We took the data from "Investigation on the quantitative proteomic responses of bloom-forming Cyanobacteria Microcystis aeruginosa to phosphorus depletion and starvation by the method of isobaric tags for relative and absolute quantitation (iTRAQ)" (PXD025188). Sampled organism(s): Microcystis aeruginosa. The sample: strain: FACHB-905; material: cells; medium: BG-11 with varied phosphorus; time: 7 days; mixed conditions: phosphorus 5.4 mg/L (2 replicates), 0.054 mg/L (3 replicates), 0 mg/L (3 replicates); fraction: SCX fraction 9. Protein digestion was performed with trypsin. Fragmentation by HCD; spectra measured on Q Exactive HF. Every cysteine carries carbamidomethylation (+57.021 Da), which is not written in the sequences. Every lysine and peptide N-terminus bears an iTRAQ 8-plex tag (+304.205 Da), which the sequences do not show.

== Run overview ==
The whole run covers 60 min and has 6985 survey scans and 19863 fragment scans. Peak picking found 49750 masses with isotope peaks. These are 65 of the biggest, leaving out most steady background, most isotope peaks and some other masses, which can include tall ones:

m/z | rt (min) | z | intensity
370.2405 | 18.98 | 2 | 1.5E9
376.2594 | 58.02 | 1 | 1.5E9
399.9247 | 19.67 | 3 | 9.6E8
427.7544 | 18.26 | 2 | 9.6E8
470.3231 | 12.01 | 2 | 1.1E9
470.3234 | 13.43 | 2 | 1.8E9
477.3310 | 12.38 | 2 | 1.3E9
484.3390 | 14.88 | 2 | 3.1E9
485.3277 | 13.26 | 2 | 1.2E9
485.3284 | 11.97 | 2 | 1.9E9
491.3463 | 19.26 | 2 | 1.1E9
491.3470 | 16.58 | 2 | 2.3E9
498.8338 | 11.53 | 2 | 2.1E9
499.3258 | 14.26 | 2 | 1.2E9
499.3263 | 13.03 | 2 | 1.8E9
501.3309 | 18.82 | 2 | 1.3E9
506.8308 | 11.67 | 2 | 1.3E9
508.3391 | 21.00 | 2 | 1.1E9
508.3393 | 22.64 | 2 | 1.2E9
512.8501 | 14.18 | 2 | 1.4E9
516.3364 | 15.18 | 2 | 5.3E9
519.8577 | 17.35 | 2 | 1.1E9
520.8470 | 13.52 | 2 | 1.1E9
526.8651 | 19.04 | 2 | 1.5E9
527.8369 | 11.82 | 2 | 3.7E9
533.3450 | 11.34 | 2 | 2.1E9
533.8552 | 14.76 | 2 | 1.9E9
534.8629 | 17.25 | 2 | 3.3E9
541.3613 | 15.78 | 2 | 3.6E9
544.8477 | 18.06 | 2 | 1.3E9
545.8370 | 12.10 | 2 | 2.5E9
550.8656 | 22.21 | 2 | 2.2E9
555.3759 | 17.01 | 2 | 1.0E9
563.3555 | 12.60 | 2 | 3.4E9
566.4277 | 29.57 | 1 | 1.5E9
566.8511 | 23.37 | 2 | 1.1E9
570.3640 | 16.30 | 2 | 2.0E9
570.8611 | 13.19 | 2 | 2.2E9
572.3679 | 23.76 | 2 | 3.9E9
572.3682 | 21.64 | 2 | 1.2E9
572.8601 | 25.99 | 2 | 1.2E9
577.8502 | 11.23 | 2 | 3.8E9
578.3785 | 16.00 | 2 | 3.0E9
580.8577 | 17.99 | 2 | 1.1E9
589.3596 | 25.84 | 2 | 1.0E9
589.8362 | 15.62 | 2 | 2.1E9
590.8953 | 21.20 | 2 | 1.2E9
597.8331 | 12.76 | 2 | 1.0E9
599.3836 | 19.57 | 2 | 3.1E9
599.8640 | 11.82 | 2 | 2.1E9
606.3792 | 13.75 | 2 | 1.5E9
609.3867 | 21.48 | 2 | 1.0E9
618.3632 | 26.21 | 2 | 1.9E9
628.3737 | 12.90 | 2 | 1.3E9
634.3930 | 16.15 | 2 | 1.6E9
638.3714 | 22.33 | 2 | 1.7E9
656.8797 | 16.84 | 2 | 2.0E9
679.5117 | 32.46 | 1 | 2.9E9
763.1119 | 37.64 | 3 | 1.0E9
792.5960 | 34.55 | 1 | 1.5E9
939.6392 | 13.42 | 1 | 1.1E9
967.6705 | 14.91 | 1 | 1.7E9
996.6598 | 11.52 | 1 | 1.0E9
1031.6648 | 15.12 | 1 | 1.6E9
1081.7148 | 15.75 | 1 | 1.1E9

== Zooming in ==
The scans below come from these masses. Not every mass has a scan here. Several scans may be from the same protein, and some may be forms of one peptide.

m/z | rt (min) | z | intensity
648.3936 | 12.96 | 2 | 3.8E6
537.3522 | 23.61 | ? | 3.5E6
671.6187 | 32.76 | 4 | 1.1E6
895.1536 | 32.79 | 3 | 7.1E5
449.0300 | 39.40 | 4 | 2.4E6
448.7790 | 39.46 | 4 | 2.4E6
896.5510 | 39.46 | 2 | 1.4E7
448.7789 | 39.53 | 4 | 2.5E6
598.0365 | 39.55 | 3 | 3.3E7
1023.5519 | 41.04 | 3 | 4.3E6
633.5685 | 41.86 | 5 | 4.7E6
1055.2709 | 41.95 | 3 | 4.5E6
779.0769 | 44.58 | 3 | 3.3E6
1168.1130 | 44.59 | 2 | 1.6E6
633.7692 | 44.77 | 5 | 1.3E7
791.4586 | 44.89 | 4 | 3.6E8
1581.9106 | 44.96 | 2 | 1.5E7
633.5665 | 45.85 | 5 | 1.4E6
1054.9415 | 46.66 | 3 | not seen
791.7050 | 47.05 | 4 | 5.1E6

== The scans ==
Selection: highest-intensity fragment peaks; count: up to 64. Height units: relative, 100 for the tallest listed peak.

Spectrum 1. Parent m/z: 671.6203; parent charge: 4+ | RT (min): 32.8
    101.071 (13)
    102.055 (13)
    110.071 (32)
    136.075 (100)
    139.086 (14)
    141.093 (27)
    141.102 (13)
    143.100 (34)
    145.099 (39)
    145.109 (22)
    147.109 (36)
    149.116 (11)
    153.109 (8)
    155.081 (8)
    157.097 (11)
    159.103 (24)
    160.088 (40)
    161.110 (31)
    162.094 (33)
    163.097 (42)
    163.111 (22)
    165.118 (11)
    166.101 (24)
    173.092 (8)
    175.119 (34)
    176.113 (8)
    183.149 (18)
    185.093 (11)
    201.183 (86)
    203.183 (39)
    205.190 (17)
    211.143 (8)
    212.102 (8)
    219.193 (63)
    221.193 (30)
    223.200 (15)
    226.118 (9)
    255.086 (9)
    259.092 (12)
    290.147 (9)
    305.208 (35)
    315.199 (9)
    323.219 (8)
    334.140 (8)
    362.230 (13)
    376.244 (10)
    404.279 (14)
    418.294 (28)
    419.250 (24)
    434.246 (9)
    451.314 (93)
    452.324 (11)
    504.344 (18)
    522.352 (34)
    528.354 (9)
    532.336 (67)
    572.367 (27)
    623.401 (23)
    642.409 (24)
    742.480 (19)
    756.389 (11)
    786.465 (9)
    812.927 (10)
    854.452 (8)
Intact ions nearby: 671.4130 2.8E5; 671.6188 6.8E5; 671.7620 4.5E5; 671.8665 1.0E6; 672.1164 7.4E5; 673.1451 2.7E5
Marked peaks:
y1 +K	451.31
y2 +A	522.35
y3 +T	623.40
y4 +Y	786.47
b1 +G	362.23
b2 +G	419.25
b3 +I	532.34
b5 +PI	742.48
b12 2+	756.39
b13 2+ +I	812.93
b14-H2O 2+	854.45
a3	504.34
imm(H)	110.07
imm(Y)	136.08
whole tag	305.21
Peptide candidates:
1) GGIPIPTDHFN(deam)GITTAYTAK: 0.90
From: Peptidase S8/S53 domain-containing protein (MAE_17200, B0JW62)

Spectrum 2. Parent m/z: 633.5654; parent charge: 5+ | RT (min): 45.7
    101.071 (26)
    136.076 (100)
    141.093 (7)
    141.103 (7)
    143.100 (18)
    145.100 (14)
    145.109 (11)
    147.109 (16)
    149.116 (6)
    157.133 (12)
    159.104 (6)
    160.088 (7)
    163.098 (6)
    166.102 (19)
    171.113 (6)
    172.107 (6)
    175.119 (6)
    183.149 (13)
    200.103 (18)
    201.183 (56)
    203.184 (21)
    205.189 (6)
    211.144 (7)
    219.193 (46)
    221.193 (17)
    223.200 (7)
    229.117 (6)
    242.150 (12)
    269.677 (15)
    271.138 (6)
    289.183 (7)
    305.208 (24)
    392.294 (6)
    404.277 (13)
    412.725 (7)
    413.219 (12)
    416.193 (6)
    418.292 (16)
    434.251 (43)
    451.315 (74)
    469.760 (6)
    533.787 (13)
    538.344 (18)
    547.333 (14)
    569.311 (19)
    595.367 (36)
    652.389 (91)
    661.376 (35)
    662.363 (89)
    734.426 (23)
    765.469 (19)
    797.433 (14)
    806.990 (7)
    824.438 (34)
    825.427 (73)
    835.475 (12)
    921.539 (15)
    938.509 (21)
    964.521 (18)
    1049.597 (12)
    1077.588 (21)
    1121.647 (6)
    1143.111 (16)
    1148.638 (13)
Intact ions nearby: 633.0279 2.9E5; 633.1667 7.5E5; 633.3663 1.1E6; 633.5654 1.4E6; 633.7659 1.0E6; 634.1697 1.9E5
Marked peaks:
y1 +K	451.32
y2 +S	538.34
y2 2+	269.68
y3 +G	595.37
y4 +G	652.39
y5 +I	765.47
y15 2+	921.54
b1 +E	434.25
b2 +L	547.33
b3 +N(deam)	662.36
b4 +Y	825.43
b5 +L	938.51
b18 2+	1143.11
y3-H2O 2+	289.18
a4	797.43
internal-IG	171.11
internal-QA-CO	172.11
internal-PL-CO	183.15
internal-QA	200.10
internal-PL	211.14
internal-LN(deam)	229.12
internal-LQ	242.15
internal-QAA	271.14
imm(Q)	101.07
imm(Y)	136.08
whole tag	305.21
Peptide candidates:
1) ELN(deam)YLQAAIETPQRPLAAIIGGSK as its M+1 isotope: 0.90
From: Phosphoglycerate kinase (pgk, B0JT86)

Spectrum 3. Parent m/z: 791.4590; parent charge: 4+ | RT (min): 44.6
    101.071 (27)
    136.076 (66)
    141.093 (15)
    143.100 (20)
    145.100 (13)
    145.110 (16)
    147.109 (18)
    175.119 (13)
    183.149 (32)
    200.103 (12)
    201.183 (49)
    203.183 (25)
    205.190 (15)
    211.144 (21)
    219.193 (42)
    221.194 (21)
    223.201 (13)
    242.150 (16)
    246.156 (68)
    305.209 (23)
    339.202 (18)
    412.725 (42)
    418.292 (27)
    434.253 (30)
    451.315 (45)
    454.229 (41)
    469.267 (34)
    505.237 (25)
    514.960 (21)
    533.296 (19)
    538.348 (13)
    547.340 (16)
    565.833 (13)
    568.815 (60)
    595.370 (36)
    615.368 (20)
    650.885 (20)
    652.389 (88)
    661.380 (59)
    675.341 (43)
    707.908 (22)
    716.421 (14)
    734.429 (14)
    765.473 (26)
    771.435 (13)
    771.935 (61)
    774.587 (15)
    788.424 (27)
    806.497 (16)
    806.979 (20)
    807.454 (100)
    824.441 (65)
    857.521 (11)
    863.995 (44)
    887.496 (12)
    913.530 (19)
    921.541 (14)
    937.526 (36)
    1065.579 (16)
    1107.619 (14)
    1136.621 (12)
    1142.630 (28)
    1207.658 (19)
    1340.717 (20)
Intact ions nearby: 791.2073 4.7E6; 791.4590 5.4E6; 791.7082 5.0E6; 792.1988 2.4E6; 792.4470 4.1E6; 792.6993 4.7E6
Marked peaks:
y1 +K	451.32
y2 +S	538.35
y3 +G	595.37
y4 +G	652.39
y5 +I	765.47
y13 2+	806.50
y15 2+ +ET	921.54
b1 +E	434.25
b2 +L	547.34
b3 +N	661.38
b4 +Y	824.44
b5 +L	937.53
b6 +Q	1065.58
b7 +A	1136.62
b8 +A	1207.66
b18 2+	1142.63
imm(Q)	101.07
imm(Y)	136.08
Peptide candidates:
1) ELNYLQAAIETPQRPLAAIIGGSK as its M+1 isotope: 0.98
From: Phosphoglycerate kinase (pgk, B0JT86)

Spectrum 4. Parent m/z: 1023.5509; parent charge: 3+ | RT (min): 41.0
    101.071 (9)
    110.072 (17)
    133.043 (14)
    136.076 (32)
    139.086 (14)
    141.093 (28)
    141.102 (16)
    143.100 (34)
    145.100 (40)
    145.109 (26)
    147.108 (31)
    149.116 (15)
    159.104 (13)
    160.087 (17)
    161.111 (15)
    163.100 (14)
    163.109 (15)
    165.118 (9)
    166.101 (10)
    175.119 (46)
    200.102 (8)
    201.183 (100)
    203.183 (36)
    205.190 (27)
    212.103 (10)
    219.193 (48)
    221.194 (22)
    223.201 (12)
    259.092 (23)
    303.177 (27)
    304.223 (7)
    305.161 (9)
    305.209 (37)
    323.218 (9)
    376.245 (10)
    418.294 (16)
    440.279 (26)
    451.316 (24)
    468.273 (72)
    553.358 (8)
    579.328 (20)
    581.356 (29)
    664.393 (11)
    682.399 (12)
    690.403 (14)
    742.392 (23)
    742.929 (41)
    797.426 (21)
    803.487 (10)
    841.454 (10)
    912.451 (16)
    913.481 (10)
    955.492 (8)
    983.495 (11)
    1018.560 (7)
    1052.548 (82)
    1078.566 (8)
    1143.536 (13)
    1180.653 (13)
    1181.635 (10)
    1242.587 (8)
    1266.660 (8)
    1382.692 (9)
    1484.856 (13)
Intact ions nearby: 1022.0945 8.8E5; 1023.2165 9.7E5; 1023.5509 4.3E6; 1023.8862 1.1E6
Marked peaks:
y1 +R	175.12
y5	579.33
y6 +Y	742.39
y7 +V	841.45
y8 +N	955.49
y9 +P	1052.55
y10 +K	1484.86
y10 2+	742.93
b1 +Y	468.27
b2 +L	581.36
b3 +T	682.40
b4 +N(deam)	797.43
b5 +D	912.45
b6 +A	983.50
b7 +C	1143.54
b8 +V	1242.59
y2-NH3	305.16
b3-H2O	664.39
a1	440.28
a2	553.36
imm(C(cam))	133.04
imm(Y)	136.08
whole tag	305.21
Peptide candidates:
1) YLTN(deam)DACVLLDKPNVYGSIFR as its M+1 isotope: 0.90
From: Molybdopterin biosynthesis protein (moeB, B0JLR4)

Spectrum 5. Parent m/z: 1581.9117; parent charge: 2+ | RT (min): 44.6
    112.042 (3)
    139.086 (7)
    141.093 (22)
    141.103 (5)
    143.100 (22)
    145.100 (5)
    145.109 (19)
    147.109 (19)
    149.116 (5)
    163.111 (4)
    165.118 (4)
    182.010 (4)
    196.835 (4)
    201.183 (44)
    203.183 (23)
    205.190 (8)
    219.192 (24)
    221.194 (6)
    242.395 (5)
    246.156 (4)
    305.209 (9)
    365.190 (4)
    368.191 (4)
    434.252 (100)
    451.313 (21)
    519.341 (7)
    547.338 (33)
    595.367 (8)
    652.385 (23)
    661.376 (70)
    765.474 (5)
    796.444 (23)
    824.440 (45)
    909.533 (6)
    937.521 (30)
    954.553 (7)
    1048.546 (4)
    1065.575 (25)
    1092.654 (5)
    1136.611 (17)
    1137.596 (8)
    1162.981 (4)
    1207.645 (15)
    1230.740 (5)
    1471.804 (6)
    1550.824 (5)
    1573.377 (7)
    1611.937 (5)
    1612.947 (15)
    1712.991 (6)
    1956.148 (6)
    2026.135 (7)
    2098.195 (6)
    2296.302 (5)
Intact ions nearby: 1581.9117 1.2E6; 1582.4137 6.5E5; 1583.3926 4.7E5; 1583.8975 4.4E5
Marked peaks:
y1 +K	451.31
y3 +GS	595.37
y4 +G	652.39
y5 +I	765.47
y13	1612.95
y16 +IET	1956.15
y18 +AA	2098.20
b1 +E	434.25
b2 +L	547.34
b3 +N	661.38
b4 +Y	824.44
b5 +L	937.52
b6 +Q	1065.58
b7 +A	1136.61
b8 +A	1207.65
b11 +IET	1550.82
b6-NH3	1048.55
a2	519.34
a4	796.44
a5	909.53
precursor-NH3 2+	1573.38
whole tag	305.21
Peptide candidates:
1) ELNYLQAAIETPQ(deam)RPLAAIIGGSK: 0.55
2) ELNYLQAAIETPQRPLAAIIGGSK as its M+1 isotope: 0.40
The 1 Da shift has two readings: isotope or deamidation.
From: Phosphoglycerate kinase (pgk, B0JT86)

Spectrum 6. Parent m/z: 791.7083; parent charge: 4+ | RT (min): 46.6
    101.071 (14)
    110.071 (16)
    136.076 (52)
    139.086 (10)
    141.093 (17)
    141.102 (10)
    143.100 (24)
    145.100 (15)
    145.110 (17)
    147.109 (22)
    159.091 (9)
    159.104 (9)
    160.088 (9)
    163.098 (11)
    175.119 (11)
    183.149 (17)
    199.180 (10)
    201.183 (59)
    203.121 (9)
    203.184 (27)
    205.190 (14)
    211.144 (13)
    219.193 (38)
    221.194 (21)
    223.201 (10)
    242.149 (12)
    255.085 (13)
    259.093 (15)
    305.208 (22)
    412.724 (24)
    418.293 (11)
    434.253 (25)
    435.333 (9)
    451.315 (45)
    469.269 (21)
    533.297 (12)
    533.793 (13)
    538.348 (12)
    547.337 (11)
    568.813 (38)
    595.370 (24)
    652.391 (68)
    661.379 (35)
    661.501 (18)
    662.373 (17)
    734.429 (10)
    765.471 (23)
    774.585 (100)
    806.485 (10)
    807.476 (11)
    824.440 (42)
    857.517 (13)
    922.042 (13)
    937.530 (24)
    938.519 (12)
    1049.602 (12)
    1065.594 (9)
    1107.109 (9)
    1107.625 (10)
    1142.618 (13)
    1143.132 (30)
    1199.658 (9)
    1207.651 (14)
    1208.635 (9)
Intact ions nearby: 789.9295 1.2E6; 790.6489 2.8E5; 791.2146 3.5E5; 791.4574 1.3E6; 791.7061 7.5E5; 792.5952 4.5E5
Marked peaks:
y1 +K	451.32
y2 +S	538.35
y3 +G	595.37
y4 +G	652.39
y5 +I	765.47
y13 2+	806.49
b1 +E	434.25
b2 +L	547.34
b3 +N	661.38
b4 +Y	824.44
b5 +L	937.53
b6 +Q	1065.59
b8 +AA	1207.65
b17 2+	1107.11
b18 2+ +A	1142.62
imm(Q)	101.07
imm(Y)	136.08
whole tag	305.21
Peptide candidates:
1) ELNYLQAAIETPQRPLAAIIGGSK as its M+2 isotope: 0.90
2) ELNYLQAAIETPQ(deam)RPLAAIIGGSK as its M+1 isotope: 0.05
The 1 Da shift has two readings: isotope or deamidation.
From: Phosphoglycerate kinase (pgk, B0JT86)

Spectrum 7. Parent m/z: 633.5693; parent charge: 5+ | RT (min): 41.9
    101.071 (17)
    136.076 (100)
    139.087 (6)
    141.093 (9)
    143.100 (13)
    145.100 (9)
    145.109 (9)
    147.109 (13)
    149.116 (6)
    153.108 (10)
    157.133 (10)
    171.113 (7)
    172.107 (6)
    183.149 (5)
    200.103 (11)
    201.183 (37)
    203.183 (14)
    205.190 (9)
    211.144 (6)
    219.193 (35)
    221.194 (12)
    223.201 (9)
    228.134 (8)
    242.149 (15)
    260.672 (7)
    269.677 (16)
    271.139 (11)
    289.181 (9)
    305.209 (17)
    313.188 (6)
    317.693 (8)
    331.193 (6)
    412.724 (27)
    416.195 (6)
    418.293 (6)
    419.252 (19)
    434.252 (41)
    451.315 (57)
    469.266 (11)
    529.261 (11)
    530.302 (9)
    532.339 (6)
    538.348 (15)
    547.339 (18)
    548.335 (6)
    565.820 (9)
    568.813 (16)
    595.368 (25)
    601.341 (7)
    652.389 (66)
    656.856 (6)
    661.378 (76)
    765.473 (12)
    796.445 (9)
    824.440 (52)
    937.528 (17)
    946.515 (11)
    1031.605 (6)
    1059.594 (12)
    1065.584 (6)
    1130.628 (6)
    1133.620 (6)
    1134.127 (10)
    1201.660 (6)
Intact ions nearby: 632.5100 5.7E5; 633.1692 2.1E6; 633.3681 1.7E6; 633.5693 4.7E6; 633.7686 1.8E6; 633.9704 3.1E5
Marked peaks:
y1 +K	451.32
y2 +S	538.35
y2 2+	269.68
y3 +G	595.37
y4 +G	652.39
y5 +I	765.47
b1 +E	434.25
b2 +L	547.34
b3 +N	661.38
b4 +Y	824.44
b5 +L	937.53
b6 +Q	1065.58
y2-H2O 2+	260.67
y3-H2O 2+	289.18
y4-H2O 2+	317.69
b18-H2O 2+	1133.62
a4	796.45
internal-IG	171.11
internal-QA-CO	172.11
internal-PL-CO	183.15
internal-QA	200.10
internal-PL	211.14
internal-LN	228.13
internal-LQ	242.15
internal-QAA	271.14
internal-LQA	313.19
imm(Q)	101.07
imm(Y)	136.08
whole tag	305.21
b18-H2O 2+ M+1	1134.13
Peptide candidates:
1) ELNYLQAAIETPQRPLAAIIGGSK as its M+2 isotope: 0.90
From: Phosphoglycerate kinase (pgk, B0JT86)

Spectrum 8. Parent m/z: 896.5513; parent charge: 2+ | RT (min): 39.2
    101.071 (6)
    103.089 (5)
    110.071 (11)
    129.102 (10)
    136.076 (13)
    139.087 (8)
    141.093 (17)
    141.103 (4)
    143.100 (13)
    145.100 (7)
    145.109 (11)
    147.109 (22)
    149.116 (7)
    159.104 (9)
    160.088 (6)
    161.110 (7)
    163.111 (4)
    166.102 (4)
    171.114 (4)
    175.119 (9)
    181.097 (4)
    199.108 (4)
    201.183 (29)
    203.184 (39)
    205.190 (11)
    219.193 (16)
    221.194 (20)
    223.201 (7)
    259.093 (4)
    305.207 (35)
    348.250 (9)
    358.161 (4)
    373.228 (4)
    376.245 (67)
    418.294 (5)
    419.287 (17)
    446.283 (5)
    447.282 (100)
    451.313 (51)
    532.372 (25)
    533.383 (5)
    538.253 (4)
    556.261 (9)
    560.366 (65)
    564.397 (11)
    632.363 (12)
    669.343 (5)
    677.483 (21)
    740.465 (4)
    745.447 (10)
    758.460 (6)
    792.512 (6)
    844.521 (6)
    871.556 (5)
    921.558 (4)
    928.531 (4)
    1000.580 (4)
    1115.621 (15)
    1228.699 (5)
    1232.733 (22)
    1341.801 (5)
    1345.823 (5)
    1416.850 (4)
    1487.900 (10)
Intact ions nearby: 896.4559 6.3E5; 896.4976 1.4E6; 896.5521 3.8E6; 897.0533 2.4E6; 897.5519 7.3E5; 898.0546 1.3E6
Marked peaks:
y1 +K	451.31
y2 +I	564.40
y3 +L	677.48
y4 +D	792.51
y5 +E	921.56
y8 +PTI	1232.73
y9 +L	1345.82
y10 +A	1416.85
b1 +A	376.25
b2 +A	447.28
b3 +L	560.37
b5 +PT	758.46
b6 +I	871.56
b7 +E	1000.58
b8 +D	1115.62
b9 +L	1228.70
b10 +I	1341.80
b5-H2O	740.47
a1	348.25
a2	419.29
a3	532.37
internal-PT-H2O	181.10
internal-PT	199.11
internal-IED	358.16
internal-PTIEDL	669.34
Peptide candidates:
1) AALPTIEDLIK: 0.99
From: Phosphoglycerate kinase (pgk, B0JT86)

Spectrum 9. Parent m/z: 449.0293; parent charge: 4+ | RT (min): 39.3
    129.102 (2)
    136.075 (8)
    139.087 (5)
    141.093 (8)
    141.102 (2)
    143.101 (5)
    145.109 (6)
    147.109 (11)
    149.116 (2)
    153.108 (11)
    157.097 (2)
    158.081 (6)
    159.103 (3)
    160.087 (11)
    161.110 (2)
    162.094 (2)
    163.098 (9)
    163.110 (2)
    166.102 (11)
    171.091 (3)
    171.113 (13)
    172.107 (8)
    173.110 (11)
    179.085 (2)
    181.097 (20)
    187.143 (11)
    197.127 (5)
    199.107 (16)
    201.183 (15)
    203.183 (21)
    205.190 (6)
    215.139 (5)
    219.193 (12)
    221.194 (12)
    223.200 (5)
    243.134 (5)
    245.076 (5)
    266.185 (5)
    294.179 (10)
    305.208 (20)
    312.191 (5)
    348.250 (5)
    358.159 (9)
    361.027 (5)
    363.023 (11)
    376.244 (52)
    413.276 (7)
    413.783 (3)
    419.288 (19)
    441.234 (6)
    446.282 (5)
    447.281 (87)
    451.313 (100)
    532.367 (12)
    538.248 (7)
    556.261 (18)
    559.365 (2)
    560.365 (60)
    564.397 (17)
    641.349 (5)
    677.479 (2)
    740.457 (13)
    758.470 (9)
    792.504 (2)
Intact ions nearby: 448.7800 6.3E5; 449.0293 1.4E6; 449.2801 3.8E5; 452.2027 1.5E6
Marked peaks:
y1 +K	451.31
y2 +I	564.40
y3 +L	677.48
y4 +D	792.50
b1 +A	376.24
b2 +A	447.28
b3 +L	560.37
b5 +PT	758.47
b5-H2O	740.46
a1	348.25
a2	419.29
a3	532.37
internal-PT-H2O	181.10
internal-TI-CO	187.14
internal-TI-H2O	197.13
internal-PT	199.11
internal-TI	215.14
internal-IE	243.13
internal-ED	245.08
internal-LPT-H2O	294.18
internal-LPT	312.19
internal-IED	358.16
whole tag	305.21
Peptide candidates:
1) AALPTIEDLIK as its M+1 isotope: 0.99
From: Phosphoglycerate kinase (pgk, B0JT86)

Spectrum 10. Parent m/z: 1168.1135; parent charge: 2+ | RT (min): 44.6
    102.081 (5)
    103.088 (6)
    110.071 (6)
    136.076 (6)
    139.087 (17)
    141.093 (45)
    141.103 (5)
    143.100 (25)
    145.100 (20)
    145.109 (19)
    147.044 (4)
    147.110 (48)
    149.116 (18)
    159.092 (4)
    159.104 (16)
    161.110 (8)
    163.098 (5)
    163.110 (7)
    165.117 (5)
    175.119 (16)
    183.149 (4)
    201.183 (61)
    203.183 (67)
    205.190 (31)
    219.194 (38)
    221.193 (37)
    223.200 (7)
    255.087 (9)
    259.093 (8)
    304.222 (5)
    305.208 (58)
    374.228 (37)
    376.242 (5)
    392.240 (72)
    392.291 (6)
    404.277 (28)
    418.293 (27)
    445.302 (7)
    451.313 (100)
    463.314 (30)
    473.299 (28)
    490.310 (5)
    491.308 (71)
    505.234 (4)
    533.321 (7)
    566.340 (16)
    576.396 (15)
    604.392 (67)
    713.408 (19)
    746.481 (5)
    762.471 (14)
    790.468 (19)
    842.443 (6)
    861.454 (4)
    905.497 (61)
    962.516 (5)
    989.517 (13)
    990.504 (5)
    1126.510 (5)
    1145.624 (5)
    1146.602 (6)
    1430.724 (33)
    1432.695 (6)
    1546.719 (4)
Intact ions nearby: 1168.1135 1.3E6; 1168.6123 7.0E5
Marked peaks:
y1 +K	451.31
y2 +D	566.34
y3 +F	713.41
y4 +E	842.44
y5 +F	989.52
y10	1430.72
b1 +S	392.24
b2 +V	491.31
b3 +L	604.39
b4 +W	790.47
b5 +N(deam)	905.50
b6 +G	962.52
b2-H2O	473.30
a2	463.31
a3	576.40
a4	762.47
imm(W)	159.09
whole tag	305.21
Peptide candidates:
1) SVLWN(deam)GPMGVFEFDK: 0.90
From: Phosphoglycerate kinase (pgk, B0JT86)

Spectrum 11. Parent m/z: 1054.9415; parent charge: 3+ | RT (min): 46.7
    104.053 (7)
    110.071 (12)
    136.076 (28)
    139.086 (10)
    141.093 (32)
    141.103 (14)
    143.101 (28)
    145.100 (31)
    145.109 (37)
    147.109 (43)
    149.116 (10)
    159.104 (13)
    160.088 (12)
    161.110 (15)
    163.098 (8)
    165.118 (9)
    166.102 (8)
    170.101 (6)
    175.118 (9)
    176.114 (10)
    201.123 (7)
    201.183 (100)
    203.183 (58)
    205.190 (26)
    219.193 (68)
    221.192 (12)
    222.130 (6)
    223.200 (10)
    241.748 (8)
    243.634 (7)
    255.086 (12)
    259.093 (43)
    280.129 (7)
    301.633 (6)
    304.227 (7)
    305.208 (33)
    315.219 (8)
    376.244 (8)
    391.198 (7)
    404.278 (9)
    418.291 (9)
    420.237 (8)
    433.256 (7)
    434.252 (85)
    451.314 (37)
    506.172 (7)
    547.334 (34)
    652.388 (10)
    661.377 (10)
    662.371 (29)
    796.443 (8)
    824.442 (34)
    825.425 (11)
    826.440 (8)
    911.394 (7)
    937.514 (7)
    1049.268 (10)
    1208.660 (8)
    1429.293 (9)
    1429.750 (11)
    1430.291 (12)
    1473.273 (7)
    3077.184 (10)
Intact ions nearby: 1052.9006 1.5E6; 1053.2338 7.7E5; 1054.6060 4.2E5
Marked peaks:
y1 +K	451.31
y4 +GGS	652.39
b1 +E	434.25
b2 +L	547.33
b3 +N	661.38
b4 +Y	824.44
b5 +L	937.51
a4	796.44
imm(Y)	136.08
whole tag	305.21
Peptide candidates:
1) ELNYLQAAIETPQRPLAAIIGGSK as its M+1 isotope: 0.80
2) something else: 0.20
From: Phosphoglycerate kinase (pgk, B0JT86), if the peptide is right

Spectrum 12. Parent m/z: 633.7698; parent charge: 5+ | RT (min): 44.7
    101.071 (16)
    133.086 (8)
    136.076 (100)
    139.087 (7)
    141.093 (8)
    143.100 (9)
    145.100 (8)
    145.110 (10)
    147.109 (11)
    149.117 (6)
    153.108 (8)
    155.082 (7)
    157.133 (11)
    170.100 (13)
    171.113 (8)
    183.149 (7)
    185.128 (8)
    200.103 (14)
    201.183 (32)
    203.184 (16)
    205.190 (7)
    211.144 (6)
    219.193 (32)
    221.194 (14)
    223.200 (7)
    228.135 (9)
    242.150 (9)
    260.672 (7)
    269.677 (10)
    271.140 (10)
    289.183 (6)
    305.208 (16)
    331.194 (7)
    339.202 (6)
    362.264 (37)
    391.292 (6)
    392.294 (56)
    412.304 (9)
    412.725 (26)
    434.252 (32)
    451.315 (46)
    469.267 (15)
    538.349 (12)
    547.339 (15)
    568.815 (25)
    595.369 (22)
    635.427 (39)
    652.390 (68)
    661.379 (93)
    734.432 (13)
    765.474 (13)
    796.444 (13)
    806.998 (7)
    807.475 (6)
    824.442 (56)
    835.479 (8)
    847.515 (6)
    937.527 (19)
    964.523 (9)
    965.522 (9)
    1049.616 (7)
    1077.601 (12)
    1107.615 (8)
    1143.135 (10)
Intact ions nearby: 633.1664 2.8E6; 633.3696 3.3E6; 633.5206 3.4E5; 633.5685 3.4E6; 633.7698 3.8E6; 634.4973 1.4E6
Marked peaks:
y1 +K	451.32
y2 +S	538.35
y2 2+	269.68
y3 +G	595.37
y4 +G	652.39
y5 +I	765.47
b1 +E	434.25
b2 +L	547.34
b3 +N	661.38
b4 +Y	824.44
b5 +L	937.53
y2-H2O 2+	260.67
y3-H2O 2+	289.18
a4	796.44
internal-AI-CO	157.13
internal-IG	171.11
internal-PL-CO	183.15
internal-AI	185.13
internal-QA	200.10
internal-PL	211.14
internal-LN	228.14
internal-LQ	242.15
internal-QAA	271.14
imm(Q)	101.07
imm(Y)	136.08
Peptide candidates:
1) ELNYLQAAIETPQRPLAAIIGGSK as its M+3 isotope: 0.65
2) ELNYLQAAIETPQ(deam)RPLAAIIGGSK as its M+2 isotope: 0.25
The 1 Da shift has two readings: isotope or deamidation.
From: Phosphoglycerate kinase (pgk, B0JT86)

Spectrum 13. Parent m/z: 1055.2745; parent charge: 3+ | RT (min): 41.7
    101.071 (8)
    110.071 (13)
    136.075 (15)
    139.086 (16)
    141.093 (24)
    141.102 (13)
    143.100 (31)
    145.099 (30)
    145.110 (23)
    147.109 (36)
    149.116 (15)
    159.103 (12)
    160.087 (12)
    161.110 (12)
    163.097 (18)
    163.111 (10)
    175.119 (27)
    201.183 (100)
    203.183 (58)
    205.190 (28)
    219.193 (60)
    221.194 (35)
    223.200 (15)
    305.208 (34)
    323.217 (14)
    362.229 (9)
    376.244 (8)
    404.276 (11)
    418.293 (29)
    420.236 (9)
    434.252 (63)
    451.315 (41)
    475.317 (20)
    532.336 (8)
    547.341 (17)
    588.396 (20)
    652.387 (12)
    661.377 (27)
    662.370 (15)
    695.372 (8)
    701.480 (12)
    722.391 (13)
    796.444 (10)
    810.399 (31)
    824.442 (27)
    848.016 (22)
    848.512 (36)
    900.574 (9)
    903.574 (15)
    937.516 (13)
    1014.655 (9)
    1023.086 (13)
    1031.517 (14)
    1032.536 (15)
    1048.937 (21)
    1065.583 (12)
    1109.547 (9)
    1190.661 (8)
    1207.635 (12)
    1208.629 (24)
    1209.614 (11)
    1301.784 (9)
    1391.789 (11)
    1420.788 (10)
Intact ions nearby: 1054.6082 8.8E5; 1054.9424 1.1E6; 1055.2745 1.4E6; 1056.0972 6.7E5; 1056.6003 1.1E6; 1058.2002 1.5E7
Marked peaks:
y1 +K	451.32
y4 +GGS	652.39
b1 +E	434.25
b2 +L	547.34
b3 +N	661.38
b4 +Y	824.44
b5 +L	937.52
b6 +Q	1065.58
y14-H2O 2+	848.02
y14-NH3 2+	848.51
b19-NH3 2+	1190.66
a4	796.44
precursor-NH3 3+	1048.94
imm(Q)	101.07
imm(Y)	136.08
whole tag	305.21
Peptide candidates:
1) ELNYLQAAIETPQRPLAAIIGGSK as its M+2 isotope: 0.85
2) ELNYLQAAIETPQ(deam)RPLAAIIGGSK as its M+1 isotope: 0.05
The 1 Da shift has two readings: isotope or deamidation.
From: Phosphoglycerate kinase (pgk, B0JT86)

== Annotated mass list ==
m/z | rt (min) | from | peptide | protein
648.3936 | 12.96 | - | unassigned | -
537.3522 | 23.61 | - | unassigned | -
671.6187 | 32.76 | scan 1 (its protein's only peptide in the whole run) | GGIPIPTDHFN(deam)GITTAYTAK | Peptidase S8/S53 domain-containing protein (B0JW62) (rests on one peptide)
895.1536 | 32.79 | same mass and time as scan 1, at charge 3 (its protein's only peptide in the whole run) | GGIPIPTDHFN(deam)GITTAYTAK | Peptidase S8/S53 domain-containing protein (B0JW62) (rests on one peptide)
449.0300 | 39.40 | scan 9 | AALPTIEDLIK as its M+1 isotope | pgk
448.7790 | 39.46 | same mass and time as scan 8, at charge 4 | AALPTIEDLIK | pgk
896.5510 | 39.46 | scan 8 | AALPTIEDLIK | pgk
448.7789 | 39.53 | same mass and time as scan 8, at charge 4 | AALPTIEDLIK | pgk
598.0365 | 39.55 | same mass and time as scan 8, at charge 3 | AALPTIEDLIK | pgk
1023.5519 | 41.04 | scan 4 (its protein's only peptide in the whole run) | YLTN(deam)DACVLLDKPNVYGSIFR as its M+1 isotope | moeB (rests on one peptide)
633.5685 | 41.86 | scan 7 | ELNYLQAAIETPQRPLAAIIGGSK as its M+2 isotope | pgk
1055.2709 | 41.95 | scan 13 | ELNYLQAAIETPQRPLAAIIGGSK as its M+2 isotope | pgk
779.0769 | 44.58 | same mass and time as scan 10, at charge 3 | SVLWN(deam)GPMGVFEFDK | pgk
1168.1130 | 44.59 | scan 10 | SVLWN(deam)GPMGVFEFDK | pgk
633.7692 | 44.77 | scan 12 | ELNYLQAAIETPQRPLAAIIGGSK as its M+3 isotope (uncertain) | pgk
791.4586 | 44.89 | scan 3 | ELNYLQAAIETPQRPLAAIIGGSK as its M+1 isotope | pgk
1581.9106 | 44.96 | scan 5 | ELNYLQAAIETPQ(deam)RPLAAIIGGSK (uncertain) | pgk
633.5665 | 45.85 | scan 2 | ELN(deam)YLQAAIETPQRPLAAIIGGSK as its M+1 isotope | pgk
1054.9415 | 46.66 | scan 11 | ELNYLQAAIETPQRPLAAIIGGSK as its M+1 isotope (uncertain) | pgk, if the peptide is right
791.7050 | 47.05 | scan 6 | ELNYLQAAIETPQRPLAAIIGGSK as its M+2 isotope | pgk

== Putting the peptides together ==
- Scans 2, 3, 5, 6, 7, 8, 9, 10, 12 and 13: 3 peptides of Phosphoglycerate kinase (pgk, B0JT86). These scans cover residues 44-54, 180-203 and 318-332 of its 402 residues. Scan 11 may belong here too.